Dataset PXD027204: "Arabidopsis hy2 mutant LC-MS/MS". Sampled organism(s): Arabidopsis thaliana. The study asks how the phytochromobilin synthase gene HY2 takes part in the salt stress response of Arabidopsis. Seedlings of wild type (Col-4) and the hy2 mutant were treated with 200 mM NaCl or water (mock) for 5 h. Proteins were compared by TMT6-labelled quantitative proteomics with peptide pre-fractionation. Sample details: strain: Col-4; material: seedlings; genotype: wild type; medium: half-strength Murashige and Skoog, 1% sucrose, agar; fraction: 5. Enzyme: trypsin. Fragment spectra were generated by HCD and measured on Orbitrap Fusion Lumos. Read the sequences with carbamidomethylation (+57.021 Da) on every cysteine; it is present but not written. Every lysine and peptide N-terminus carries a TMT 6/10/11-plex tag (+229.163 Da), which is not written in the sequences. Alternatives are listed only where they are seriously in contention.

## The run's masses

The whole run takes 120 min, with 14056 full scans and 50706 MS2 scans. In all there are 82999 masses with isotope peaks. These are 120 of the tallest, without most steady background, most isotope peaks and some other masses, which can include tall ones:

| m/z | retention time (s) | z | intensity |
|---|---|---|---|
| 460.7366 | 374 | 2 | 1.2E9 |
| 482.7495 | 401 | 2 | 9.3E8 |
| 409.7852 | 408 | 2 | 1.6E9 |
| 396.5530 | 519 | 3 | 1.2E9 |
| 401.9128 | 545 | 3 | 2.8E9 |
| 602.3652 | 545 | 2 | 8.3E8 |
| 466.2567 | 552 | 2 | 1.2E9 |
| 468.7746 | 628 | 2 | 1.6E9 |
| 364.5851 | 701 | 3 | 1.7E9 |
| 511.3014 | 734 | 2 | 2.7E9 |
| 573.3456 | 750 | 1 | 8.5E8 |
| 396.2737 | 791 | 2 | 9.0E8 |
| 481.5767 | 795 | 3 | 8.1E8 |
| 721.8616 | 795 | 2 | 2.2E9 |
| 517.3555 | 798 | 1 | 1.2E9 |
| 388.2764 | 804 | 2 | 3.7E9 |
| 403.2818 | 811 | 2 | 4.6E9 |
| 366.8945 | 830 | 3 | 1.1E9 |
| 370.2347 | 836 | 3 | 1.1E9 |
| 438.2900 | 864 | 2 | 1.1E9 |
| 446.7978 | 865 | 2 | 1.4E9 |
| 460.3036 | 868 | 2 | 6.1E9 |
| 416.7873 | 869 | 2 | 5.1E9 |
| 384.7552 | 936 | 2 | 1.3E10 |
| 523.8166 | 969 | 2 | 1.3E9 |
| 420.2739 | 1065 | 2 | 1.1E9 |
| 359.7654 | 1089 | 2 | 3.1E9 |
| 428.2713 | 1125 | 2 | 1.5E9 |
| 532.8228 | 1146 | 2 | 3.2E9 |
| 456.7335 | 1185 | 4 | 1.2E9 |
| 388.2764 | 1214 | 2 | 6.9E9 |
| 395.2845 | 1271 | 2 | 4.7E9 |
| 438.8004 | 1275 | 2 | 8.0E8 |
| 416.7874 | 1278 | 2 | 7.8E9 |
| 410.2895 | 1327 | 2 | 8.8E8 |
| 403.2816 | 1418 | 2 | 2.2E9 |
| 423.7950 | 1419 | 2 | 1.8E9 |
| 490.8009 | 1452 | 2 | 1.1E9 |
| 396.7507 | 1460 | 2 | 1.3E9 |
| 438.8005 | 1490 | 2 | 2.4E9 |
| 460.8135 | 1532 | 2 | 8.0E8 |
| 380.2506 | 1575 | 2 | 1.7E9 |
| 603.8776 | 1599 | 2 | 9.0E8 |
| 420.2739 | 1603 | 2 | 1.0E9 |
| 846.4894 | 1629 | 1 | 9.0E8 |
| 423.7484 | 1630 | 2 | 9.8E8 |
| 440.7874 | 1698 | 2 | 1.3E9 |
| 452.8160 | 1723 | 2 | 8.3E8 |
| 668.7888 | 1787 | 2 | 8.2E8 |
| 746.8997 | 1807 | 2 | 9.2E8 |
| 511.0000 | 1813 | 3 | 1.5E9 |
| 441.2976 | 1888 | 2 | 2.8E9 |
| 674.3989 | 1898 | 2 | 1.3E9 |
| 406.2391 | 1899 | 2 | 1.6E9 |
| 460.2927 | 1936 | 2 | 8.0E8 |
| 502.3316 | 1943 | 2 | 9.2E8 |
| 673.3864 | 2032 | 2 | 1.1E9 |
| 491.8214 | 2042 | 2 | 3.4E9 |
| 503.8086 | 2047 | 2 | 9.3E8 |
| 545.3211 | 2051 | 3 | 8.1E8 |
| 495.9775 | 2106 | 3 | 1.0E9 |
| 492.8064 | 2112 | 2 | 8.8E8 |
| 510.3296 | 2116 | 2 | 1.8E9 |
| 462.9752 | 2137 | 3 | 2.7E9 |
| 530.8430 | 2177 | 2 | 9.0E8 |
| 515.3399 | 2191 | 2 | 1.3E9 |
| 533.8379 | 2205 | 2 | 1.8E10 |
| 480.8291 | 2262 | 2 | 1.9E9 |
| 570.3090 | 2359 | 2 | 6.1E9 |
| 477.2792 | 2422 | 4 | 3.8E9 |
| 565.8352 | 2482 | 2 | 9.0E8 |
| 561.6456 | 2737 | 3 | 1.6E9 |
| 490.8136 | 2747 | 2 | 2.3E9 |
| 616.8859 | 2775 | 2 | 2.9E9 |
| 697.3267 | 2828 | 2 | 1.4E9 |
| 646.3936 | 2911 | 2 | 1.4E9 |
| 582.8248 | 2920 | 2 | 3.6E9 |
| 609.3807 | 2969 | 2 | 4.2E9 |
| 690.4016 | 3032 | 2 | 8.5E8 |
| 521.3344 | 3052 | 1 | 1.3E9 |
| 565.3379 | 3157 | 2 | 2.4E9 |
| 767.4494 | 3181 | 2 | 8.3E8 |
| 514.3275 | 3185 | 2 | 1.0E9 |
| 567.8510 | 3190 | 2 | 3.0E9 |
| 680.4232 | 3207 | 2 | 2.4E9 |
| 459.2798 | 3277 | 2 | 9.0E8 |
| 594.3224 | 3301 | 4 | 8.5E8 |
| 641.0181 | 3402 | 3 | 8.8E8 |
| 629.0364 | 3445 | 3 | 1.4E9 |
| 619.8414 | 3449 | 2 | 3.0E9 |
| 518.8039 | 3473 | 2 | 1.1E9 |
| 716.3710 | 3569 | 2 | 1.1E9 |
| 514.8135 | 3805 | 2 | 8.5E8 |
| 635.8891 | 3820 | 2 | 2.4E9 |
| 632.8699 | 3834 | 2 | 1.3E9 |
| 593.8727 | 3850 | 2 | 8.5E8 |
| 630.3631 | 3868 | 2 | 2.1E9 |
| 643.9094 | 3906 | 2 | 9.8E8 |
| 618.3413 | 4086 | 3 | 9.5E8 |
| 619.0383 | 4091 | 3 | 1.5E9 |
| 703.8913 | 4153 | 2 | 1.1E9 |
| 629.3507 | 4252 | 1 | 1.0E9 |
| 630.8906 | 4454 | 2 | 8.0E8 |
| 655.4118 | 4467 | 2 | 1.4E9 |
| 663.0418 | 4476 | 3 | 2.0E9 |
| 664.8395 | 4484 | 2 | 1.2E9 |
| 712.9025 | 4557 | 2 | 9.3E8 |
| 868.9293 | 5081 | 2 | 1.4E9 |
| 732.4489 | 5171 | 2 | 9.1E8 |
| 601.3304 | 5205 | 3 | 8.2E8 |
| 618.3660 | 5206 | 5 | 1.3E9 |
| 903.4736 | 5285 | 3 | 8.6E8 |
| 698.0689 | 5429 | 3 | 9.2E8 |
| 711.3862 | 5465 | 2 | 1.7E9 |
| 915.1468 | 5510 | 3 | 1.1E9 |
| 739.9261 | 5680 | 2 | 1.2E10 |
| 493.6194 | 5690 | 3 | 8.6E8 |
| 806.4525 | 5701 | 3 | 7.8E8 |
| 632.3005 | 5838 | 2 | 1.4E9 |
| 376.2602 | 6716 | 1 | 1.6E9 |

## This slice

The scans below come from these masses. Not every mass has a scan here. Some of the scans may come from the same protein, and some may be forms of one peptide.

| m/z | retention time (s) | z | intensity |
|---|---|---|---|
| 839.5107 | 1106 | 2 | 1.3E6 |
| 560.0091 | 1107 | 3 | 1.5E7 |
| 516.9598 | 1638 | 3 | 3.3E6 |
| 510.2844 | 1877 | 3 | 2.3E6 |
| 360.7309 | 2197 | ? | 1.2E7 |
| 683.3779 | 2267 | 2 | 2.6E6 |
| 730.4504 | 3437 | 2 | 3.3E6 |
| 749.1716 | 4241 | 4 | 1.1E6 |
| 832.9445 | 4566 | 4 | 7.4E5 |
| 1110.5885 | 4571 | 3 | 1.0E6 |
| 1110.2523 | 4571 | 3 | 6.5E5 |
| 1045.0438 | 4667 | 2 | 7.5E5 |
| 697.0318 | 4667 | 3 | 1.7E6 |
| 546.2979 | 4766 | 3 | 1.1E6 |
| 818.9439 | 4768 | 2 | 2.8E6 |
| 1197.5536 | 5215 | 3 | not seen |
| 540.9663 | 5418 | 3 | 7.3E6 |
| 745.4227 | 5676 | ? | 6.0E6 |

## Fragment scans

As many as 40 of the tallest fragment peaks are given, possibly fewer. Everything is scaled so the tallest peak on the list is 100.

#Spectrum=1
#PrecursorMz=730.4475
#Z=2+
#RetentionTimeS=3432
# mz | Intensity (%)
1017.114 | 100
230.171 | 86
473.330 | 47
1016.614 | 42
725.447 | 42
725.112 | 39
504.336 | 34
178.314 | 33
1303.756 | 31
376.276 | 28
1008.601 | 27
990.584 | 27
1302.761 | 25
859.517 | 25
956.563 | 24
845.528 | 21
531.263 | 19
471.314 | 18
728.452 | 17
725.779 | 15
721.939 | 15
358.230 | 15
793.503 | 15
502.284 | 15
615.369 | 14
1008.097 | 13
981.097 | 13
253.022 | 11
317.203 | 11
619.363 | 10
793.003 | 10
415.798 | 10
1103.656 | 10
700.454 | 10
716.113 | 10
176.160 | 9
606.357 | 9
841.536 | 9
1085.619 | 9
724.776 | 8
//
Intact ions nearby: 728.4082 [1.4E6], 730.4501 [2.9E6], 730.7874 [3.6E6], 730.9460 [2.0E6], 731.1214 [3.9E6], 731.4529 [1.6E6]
Leading candidate: SANILIDQK
ID confidence: probable
Source protein: Chitin elicitor receptor kinase 1 (CERK1, A8R7E6)
Peak labels: 230.171 -> whole tag; 504.336 -> y2; 376.276 -> y1; 956.563 -> b7; 845.528 -> y5; 728.452 -> b5; 721.939 -> prec-NH3^2; 502.284 -> b3; 615.369 -> b4; 317.203 -> b1; 619.363 -> y3; 700.454 -> a5; 841.536 -> b6

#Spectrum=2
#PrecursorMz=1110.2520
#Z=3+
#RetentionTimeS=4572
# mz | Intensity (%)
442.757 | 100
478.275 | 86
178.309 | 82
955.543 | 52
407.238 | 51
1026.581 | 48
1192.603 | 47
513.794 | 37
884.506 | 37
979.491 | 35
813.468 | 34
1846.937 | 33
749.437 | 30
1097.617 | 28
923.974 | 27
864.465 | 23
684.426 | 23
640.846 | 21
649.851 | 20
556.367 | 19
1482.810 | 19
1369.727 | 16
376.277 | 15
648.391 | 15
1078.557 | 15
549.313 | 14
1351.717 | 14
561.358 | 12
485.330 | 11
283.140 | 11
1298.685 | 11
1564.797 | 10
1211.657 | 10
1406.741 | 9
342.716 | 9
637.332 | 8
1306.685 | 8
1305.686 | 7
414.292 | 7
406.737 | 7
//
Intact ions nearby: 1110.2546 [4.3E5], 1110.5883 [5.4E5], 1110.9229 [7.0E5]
Leading candidate: ALAAQEAAAANSAIPGQGTTINVDDTSGGAK
ID confidence: confident
Source protein: Ras-related protein RABA2c (RABA2C, Q96283)
Peak labels: 955.543 -> b8; 1026.581 -> b9; 1192.603 -> y10; 884.506 -> b7; 979.491 -> y8; 813.468 -> b6; 1846.937 -> y17; 749.437 -> y6; 1097.617 -> b10; 923.974 -> y17^2; 864.465 -> y7; 684.426 -> b5; 556.367 -> b4; 1482.810 -> b14; 1369.727 -> b13; 376.277 -> y1; 648.391 -> y5; 1078.557 -> y9; 1351.717 -> b13-H2O; 561.358 -> y4; 485.330 -> b3; 283.140 -> PGQ internal; 1298.685 -> b12; 1564.797 -> y14; 1211.657 -> b11; 1406.741 -> y12; 1306.685 -> y11 13C; 1305.686 -> y11; 414.292 -> b2

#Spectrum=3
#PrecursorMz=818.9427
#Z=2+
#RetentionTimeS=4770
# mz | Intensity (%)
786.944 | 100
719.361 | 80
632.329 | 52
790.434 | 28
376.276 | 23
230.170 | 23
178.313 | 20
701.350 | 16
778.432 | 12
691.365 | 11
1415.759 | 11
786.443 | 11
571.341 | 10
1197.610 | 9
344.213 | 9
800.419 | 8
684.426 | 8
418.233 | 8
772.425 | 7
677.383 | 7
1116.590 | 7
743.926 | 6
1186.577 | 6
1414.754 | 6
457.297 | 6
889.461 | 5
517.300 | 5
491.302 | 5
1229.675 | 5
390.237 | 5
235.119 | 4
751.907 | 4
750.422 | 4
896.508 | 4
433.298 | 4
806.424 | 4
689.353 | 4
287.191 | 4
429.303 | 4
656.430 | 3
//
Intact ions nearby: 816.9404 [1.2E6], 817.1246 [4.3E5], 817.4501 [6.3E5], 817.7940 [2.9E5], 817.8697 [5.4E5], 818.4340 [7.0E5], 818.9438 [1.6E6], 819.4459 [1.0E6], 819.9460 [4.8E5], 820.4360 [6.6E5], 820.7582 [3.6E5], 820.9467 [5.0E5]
Leading candidate: NLNLM(ox)EWDK
ID confidence: probable
Source protein: Glutamate--tRNA ligase, cytoplasmic (At5g26710, O82462)
Peak labels: 786.944 -> prec-CH4SO^2; 376.276 -> y1; 230.170 -> whole tag; 571.341 -> b3; 1197.610 -> b8-CH4SO; 344.213 -> b1; 684.426 -> b4; 677.383 -> y3; 1116.590 -> y7-CH4SO; 457.297 -> b2; 889.461 -> y5-CH4SO; 491.302 -> y2; 1229.675 -> y8-CH4SO; 896.508 -> b6-CH4SO; 806.424 -> y4; 429.303 -> a2; 656.430 -> a4

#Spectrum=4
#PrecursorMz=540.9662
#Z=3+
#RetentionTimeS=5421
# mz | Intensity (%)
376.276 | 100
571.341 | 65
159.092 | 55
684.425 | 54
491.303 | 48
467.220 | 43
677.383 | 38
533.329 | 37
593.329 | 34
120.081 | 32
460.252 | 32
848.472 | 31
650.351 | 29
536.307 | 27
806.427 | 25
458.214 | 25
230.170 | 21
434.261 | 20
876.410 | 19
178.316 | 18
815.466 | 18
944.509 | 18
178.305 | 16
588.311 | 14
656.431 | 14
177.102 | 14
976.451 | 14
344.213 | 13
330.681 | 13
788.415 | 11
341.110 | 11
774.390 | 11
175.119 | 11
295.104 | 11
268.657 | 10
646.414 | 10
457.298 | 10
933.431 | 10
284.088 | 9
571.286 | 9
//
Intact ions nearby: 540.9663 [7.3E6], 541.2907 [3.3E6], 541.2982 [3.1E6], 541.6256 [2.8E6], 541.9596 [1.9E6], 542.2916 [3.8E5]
Relative to scan 3, the neutral mass is about 15.99 Da lighter. The peaks in common include that scan's b1, b2, b3, b4, y1, y2, y3 and y4.
Leading candidate: NLNLMEWDK
ID confidence: confident
Source protein: Glutamate--tRNA ligase, cytoplasmic (At5g26710, O82462)
Peak labels: 376.276 -> y1; 571.341 -> b3; 159.092 -> immonium W; 684.425 -> b4; 491.303 -> y2; 677.383 -> y3; 806.427 -> y4; 230.170 -> whole tag; 815.466 -> b5; 944.509 -> b6; 656.431 -> a4; 344.213 -> b1; 330.681 -> y3-NH3^2; 788.415 -> y4-H2O; 457.298 -> b2

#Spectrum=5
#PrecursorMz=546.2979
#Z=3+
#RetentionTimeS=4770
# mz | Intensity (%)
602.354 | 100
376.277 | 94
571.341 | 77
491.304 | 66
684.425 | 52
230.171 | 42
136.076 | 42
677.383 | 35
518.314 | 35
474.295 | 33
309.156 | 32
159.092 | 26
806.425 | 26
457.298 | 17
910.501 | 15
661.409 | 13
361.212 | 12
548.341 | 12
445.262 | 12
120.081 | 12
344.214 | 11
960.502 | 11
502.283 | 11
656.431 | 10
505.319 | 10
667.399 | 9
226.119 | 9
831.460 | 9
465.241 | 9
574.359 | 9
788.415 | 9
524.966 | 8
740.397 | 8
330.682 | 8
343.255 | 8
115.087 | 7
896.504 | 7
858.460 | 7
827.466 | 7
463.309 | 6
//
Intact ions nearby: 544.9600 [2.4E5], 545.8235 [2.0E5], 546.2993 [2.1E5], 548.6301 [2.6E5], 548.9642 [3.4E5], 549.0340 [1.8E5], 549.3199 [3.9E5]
The same neutral mass as scan 3, at another charge and at about the same time. The peaks in common include scan 3's b1, b2, b3, b4, y1, y2, y3 and y4.
Leading candidate: NLNLM(ox)EWDK
ID confidence: confident
Source protein: Glutamate--tRNA ligase, cytoplasmic (At5g26710, O82462)
Peak labels: 376.277 -> y1; 571.341 -> b3; 491.304 -> y2; 684.425 -> b4; 230.171 -> whole tag; 677.383 -> y3; 159.092 -> immonium W; 806.425 -> y4; 457.298 -> b2; 344.214 -> b1; 960.502 -> b6; 656.431 -> a4; 667.399 -> b4-NH3; 831.460 -> b5; 788.415 -> y4-H2O; 524.966 -> prec-CH4SO^3; 330.682 -> y3-NH3^2; 896.504 -> b6-CH4SO

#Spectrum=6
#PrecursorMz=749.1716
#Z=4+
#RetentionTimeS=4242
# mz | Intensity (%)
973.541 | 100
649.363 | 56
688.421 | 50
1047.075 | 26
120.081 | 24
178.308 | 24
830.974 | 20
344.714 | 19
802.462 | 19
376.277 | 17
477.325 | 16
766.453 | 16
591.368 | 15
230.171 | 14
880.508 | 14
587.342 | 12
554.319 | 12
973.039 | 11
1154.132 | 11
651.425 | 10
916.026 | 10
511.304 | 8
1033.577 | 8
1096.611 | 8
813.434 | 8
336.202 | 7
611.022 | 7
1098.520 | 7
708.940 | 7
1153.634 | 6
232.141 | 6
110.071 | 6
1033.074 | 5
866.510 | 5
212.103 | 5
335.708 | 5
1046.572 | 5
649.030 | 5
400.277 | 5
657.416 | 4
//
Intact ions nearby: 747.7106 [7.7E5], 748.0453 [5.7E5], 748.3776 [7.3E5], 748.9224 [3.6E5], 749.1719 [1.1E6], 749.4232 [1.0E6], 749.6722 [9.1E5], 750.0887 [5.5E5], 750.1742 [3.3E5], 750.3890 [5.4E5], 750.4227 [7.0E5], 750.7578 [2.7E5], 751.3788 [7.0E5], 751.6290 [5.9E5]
Leading candidate: KKLEDDDEVADFVNPNTK
ID confidence: confident
Source protein: Glutamate--tRNA ligase, cytoplasmic (At5g26710, O82462)
Peak labels: 973.541 -> b11^2; 649.363 -> b11^3; 688.421 -> y4; 1047.075 -> b12^2; 120.081 -> immonium F; 830.974 -> b8^2; 344.714 -> y4^2; 802.462 -> y5; 376.277 -> y1; 477.325 -> y2; 766.453 -> b7^2; 591.368 -> y3; 230.171 -> whole tag; 880.508 -> b9^2; 587.342 -> b9^3; 554.319 -> b8^3; 1154.132 -> b14^2 13C; 651.425 -> b5^2; 916.026 -> b10^2; 511.304 -> b7^3; 1096.611 -> b13^2; 336.202 -> y4-NH3^2; 611.022 -> b10^3; 708.940 -> b6^2; 1153.634 -> b14^2; 212.103 -> NP internal; 335.708 -> y4-H2O^2

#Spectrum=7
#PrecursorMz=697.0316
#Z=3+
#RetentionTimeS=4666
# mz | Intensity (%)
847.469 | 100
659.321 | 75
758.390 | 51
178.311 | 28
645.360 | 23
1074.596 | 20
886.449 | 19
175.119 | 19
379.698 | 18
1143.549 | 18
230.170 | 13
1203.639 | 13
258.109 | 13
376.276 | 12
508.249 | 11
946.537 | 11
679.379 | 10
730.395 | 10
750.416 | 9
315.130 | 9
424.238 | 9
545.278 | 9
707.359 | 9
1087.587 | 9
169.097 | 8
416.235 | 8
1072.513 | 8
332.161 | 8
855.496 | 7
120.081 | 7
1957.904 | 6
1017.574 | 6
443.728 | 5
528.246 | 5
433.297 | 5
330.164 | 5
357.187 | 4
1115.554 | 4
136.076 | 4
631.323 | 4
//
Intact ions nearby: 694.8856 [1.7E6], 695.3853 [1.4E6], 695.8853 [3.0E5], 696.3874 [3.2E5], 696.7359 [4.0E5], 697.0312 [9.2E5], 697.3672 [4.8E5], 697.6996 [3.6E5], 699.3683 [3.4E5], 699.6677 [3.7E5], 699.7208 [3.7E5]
Leading candidate: ADENVQEGAVPAYLLDR
ID confidence: confident
Source protein: Ribosome biogenesis protein NSA2 homolog (At5g06360, A0A178URX6)
Peak labels: 847.469 -> y7; 659.321 -> b4; 758.390 -> b5; 1074.596 -> y10; 886.449 -> b6; 175.119 -> y1; 1143.549 -> b9; 230.170 -> whole tag; 1203.639 -> y11; 258.109 -> QE internal; 946.537 -> y8; 679.379 -> y5; 730.395 -> a5; 750.416 -> y6; 315.130 -> QEG internal; 424.238 -> y7^2; 545.278 -> b3; 169.097 -> PA internal; 416.235 -> b2; 1072.513 -> b8; 332.161 -> PAY internal; 1017.574 -> y9; 1115.554 -> a9; 136.076 -> immonium Y; 631.323 -> a4

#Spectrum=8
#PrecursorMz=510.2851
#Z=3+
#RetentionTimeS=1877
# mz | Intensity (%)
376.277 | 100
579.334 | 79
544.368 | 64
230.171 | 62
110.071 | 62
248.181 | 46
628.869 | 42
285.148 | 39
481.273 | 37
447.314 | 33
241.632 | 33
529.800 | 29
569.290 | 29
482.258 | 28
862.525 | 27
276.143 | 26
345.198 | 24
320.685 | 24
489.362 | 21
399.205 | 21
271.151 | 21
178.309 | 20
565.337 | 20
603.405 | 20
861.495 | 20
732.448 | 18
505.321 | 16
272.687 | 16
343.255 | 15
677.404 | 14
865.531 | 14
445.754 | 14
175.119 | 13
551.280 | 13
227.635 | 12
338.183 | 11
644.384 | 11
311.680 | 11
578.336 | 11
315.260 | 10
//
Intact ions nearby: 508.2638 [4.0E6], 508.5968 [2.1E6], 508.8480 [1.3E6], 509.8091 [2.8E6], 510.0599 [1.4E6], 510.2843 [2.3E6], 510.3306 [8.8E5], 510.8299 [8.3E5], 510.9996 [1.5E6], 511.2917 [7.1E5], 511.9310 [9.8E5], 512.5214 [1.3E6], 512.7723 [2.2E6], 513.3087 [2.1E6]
Leading candidate: N(deam)HSVEENLK
ID confidence: confident
Source protein: Glutamate--tRNA ligase, cytoplasmic (At5g26710, O82462)
Peak labels: 376.277 -> y1; 230.171 -> whole tag; 110.071 -> immonium H; 285.148 -> b3^2; 241.632 -> b2^2; 569.290 -> b3; 482.258 -> b2; 276.143 -> b3-H2O^2; 345.198 -> b1; 489.362 -> y2; 399.205 -> b5^2; 603.405 -> y3; 861.495 -> y5; 732.448 -> y4; 551.280 -> b3-H2O

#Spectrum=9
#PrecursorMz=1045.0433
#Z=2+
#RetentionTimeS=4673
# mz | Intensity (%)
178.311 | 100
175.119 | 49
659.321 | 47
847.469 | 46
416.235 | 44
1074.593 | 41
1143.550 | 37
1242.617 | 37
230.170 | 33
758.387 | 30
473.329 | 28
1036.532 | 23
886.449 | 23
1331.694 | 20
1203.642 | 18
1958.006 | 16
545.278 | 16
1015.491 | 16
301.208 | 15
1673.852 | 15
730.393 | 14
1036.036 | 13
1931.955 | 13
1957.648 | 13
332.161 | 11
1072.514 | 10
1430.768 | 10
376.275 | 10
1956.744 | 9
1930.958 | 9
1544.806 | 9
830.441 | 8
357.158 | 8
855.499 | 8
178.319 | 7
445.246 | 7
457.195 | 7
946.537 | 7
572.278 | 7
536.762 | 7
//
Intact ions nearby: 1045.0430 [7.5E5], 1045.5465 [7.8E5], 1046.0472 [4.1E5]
The same neutral mass as scan 7, at another charge and at about the same time. Shared peaks include that scan's b6, b8, b9, y1, y7, y8, y10 and y11.
Leading candidate: ADENVQEGAVPAYLLDR
ID confidence: confident
Source protein: Ribosome biogenesis protein NSA2 homolog (At5g06360, A0A178URX6)
Peak labels: 175.119 -> y1; 659.321 -> b4; 847.469 -> y7; 416.235 -> b2; 1074.593 -> y10; 1143.550 -> b9; 1242.617 -> b10; 230.170 -> whole tag; 758.387 -> b5; 1036.532 -> prec-NH3^2; 886.449 -> b6; 1331.694 -> y12; 1203.642 -> y11; 545.278 -> b3; 1015.491 -> b7; 301.208 -> b1; 1673.852 -> y15; 730.393 -> a5; 1036.036 -> prec-H2O^2; 332.161 -> PAY internal; 1072.514 -> b8; 1430.768 -> y13; 1544.806 -> y14; 830.441 -> y7-NH3; 445.246 -> PAYL internal; 946.537 -> y8

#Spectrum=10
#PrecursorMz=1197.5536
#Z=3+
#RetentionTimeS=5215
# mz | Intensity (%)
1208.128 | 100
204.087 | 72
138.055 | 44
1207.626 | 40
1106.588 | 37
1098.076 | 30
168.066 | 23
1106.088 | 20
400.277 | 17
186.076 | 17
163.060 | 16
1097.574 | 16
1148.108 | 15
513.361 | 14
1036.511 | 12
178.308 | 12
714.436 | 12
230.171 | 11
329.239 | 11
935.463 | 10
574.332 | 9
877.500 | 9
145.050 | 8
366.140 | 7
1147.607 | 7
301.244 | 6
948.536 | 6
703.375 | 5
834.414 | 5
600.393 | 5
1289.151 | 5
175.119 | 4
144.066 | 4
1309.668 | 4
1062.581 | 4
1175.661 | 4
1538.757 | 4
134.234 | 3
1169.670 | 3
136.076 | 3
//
Leading candidate: VAISNYAN(HexNAc2Hex6)LTTMESLQAR isolated at M+1
ID confidence: probable
Source protein: Chitin elicitor receptor kinase 1 (CERK1, A8R7E6)
Peak labels: 1208.128 -> Y1^2 13C; 204.087 -> HexNAc oxonium; 138.055 -> HexNAc fragment oxonium; 1207.626 -> Y1^2; 1106.588 -> Y0^2 13C; 168.066 -> HexNAc-2H2O oxonium; 1106.088 -> Y0^2; 400.277 -> b2; 186.076 -> HexNAc-H2O oxonium; 513.361 -> b3; 1036.511 -> y9; 714.436 -> b5; 230.171 -> whole tag; 329.239 -> b1; 935.463 -> y8; 574.332 -> y5; 877.500 -> b6; 366.140 -> HexHexNAc oxonium; 301.244 -> a1; 948.536 -> b7; 703.375 -> y6; 834.414 -> y7; 600.393 -> b4; 175.119 -> y1; 144.066 -> HexNAc fragment oxonium; 1062.581 -> b8; 1175.661 -> b9; 136.076 -> immonium Y

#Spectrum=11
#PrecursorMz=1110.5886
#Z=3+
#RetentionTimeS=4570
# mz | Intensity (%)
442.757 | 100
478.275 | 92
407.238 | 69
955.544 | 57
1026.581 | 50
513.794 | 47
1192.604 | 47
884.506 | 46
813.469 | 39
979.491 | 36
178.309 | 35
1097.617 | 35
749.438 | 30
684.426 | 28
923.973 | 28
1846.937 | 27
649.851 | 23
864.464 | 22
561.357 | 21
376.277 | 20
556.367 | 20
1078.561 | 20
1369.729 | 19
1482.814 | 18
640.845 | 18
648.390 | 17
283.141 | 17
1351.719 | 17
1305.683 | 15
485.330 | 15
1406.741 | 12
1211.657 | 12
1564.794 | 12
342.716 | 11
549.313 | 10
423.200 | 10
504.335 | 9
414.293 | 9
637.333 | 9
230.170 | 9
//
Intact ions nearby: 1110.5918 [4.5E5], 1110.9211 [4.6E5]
Leading candidate: ALAAQEAAAANSAIPGQGTTINVDDTSGGAK isolated at M+1
ID confidence: confident
Source protein: Ras-related protein RABA2c (RABA2C, Q96283)
Peak labels: 955.544 -> b8; 1026.581 -> b9; 1192.604 -> y10; 884.506 -> b7; 813.469 -> b6; 979.491 -> y8; 1097.617 -> b10; 749.438 -> y6; 684.426 -> b5; 923.973 -> y17^2; 1846.937 -> y17; 864.464 -> y7; 561.357 -> y4; 376.277 -> y1; 556.367 -> b4; 1078.561 -> y9; 1369.729 -> b13; 1482.814 -> b14; 648.390 -> y5; 283.141 -> PGQ internal; 1351.719 -> b13-H2O; 1305.683 -> y11; 485.330 -> b3; 1406.741 -> y12; 1211.657 -> b11; 1564.794 -> y14; 504.335 -> y3; 414.293 -> b2; 230.170 -> whole tag

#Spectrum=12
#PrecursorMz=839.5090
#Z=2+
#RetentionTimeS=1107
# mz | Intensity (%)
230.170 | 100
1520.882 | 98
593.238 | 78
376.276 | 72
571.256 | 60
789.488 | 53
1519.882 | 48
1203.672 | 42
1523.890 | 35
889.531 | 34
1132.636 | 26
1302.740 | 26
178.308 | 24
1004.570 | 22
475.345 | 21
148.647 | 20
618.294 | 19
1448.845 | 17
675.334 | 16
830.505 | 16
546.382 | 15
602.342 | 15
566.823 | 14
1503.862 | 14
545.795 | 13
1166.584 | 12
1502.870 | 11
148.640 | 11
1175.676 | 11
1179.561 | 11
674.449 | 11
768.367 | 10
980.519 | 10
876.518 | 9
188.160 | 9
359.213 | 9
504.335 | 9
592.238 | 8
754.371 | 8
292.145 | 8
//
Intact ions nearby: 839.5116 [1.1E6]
Leading candidate: SKDSQQAVK
ID confidence: confident
Source protein: Glutamate--tRNA ligase, cytoplasmic (At5g26710, O82462)
Peak labels: 230.170 -> whole tag; 376.276 -> y1; 789.488 -> b3; 1203.672 -> b7; 889.531 -> y6; 1132.636 -> b6; 1302.740 -> b8; 1004.570 -> b5; 475.345 -> y2; 830.505 -> prec-H2O^2; 546.382 -> y3; 602.342 -> b7^2; 566.823 -> b6^2; 1175.676 -> a7; 876.518 -> b4

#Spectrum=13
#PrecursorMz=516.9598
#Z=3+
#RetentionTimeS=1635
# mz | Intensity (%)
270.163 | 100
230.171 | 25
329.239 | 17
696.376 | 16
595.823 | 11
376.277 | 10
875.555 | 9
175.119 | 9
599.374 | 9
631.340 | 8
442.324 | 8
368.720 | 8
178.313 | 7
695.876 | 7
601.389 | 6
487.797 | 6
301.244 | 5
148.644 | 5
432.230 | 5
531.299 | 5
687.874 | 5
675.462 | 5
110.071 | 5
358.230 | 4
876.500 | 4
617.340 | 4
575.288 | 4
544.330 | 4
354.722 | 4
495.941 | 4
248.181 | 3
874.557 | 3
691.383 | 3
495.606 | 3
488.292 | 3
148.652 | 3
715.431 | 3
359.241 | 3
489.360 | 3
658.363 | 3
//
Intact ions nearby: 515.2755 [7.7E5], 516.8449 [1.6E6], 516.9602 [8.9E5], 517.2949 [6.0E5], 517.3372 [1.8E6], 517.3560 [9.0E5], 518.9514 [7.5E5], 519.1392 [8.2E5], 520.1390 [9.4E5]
Leading candidate: ETDKEEALR
ID confidence: likely
Source protein: Chitin elicitor receptor kinase 1 (CERK1, A8R7E6), if the peptide is right
Peak labels: 230.171 -> whole tag; 595.823 -> b6^2; 175.119 -> y1; 631.340 -> b7^2; 487.797 -> y6^2; 531.299 -> b5^2; 575.288 -> b3; 359.241 -> y3

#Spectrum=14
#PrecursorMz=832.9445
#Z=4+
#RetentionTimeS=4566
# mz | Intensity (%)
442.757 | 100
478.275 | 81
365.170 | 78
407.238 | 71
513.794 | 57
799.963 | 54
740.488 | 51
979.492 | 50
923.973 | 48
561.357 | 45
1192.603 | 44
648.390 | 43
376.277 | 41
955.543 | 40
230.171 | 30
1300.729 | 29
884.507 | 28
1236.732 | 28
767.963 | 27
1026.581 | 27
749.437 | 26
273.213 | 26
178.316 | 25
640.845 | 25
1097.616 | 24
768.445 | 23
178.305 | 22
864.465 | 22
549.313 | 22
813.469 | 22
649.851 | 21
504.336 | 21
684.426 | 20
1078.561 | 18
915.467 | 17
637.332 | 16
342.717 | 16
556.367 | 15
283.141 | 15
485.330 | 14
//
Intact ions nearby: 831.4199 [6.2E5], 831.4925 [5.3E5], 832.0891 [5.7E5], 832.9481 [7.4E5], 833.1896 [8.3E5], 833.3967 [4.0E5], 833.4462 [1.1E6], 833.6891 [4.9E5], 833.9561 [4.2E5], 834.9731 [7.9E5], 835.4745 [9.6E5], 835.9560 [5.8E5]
Same neutral mass as scan 2, in a different charge state and at about the same time. The peaks in common include scan 2's y4, y5, y6, y7, y8, y9, y10 and y17^2.
Leading candidate: ALAAQEAAAANSAIPGQGTTINVDDTSGGAK
ID confidence: confident
Source protein: Ras-related protein RABA2c (RABA2C, Q96283)
Peak labels: 979.492 -> y8; 923.973 -> y17^2; 561.357 -> y4; 1192.603 -> y10; 648.390 -> y5; 376.277 -> y1; 955.543 -> b8; 230.171 -> whole tag; 884.507 -> b7; 1026.581 -> b9; 749.437 -> y6; 273.213 -> a1; 1097.616 -> b10; 864.465 -> y7; 813.469 -> b6; 504.336 -> y3; 684.426 -> b5; 1078.561 -> y9; 915.467 -> y17-NH3^2; 556.367 -> b4; 283.141 -> PGQ internal; 485.330 -> b3

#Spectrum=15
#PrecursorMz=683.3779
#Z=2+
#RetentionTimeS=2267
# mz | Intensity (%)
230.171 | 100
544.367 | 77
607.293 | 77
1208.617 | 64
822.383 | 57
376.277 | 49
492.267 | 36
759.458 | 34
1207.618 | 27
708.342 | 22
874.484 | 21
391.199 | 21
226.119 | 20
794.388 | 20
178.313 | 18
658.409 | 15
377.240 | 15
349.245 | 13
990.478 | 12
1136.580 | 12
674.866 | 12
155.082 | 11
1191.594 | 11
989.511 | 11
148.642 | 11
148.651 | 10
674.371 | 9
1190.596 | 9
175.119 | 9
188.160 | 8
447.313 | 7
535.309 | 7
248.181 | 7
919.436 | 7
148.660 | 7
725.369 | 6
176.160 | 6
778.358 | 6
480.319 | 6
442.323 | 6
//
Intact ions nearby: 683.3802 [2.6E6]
Leading candidate: FDDTNPAK
ID confidence: confident
Source protein: Glutamate--tRNA ligase, cytoplasmic (At5g26710, O82462)
Peak labels: 230.171 -> whole tag; 544.367 -> y3; 607.293 -> b3; 822.383 -> b5; 376.277 -> y1; 492.267 -> b2; 759.458 -> y5; 708.342 -> b4; 874.484 -> y6; 794.388 -> a5; 658.409 -> y4; 377.240 -> b1; 349.245 -> a1; 990.478 -> b7; 674.866 -> prec-NH3^2; 989.511 -> y7; 674.371 -> prec-H2O^2; 447.313 -> y2; 919.436 -> b6

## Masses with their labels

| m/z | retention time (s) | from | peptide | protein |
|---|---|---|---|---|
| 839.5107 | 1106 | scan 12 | SKDSQQAVK | At5g26710 |
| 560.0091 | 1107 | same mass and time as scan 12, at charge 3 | SKDSQQAVK | At5g26710 |
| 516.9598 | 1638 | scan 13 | ETDKEEALR (uncertain) | CERK1, if the peptide is right |
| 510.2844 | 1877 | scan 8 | N(deam)HSVEENLK | At5g26710 |
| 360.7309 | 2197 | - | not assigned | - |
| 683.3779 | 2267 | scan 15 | FDDTNPAK | At5g26710 |
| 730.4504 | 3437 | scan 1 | SANILIDQK | CERK1 |
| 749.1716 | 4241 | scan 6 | KKLEDDDEVADFVNPNTK | At5g26710 |
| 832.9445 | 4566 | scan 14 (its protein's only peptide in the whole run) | ALAAQEAAAANSAIPGQGTTINVDDTSGGAK | RABA2C (rests on one peptide) |
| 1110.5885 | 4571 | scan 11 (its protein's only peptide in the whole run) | ALAAQEAAAANSAIPGQGTTINVDDTSGGAK isolated at M+1 | RABA2C (rests on one peptide) |
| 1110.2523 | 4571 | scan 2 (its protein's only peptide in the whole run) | ALAAQEAAAANSAIPGQGTTINVDDTSGGAK | RABA2C (rests on one peptide) |
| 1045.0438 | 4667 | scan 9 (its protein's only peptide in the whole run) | ADENVQEGAVPAYLLDR | Ribosome biogenesis protein NSA2 homolog (A0A178URX6) (rests on one peptide) |
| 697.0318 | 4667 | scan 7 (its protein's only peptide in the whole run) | ADENVQEGAVPAYLLDR | Ribosome biogenesis protein NSA2 homolog (A0A178URX6) (rests on one peptide) |
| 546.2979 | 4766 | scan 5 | NLNLM(ox)EWDK | At5g26710 |
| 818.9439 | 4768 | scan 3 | NLNLM(ox)EWDK | At5g26710 |
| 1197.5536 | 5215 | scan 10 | VAISNYAN(HexNAc2Hex6)LTTMESLQAR isolated at M+1 | CERK1 |
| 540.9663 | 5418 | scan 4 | NLNLMEWDK | At5g26710 |
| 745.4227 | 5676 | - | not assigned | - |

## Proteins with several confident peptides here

- Scans 1 and 10: 2 peptides of Chitin elicitor receptor kinase 1 (CERK1, A8R7E6). These scans cover residues 116-133 and 444-452 of its 617 residues. Scan 13 may belong here too.
- Scans 3, 4, 5, 6, 8, 12 and 15: 5 peptides of Glutamate--tRNA ligase, cytoplasmic (At5g26710, O82462). These scans cover residues 185-193, 252-259, 329-337, 499-507 and 649-666 of its 719 residues.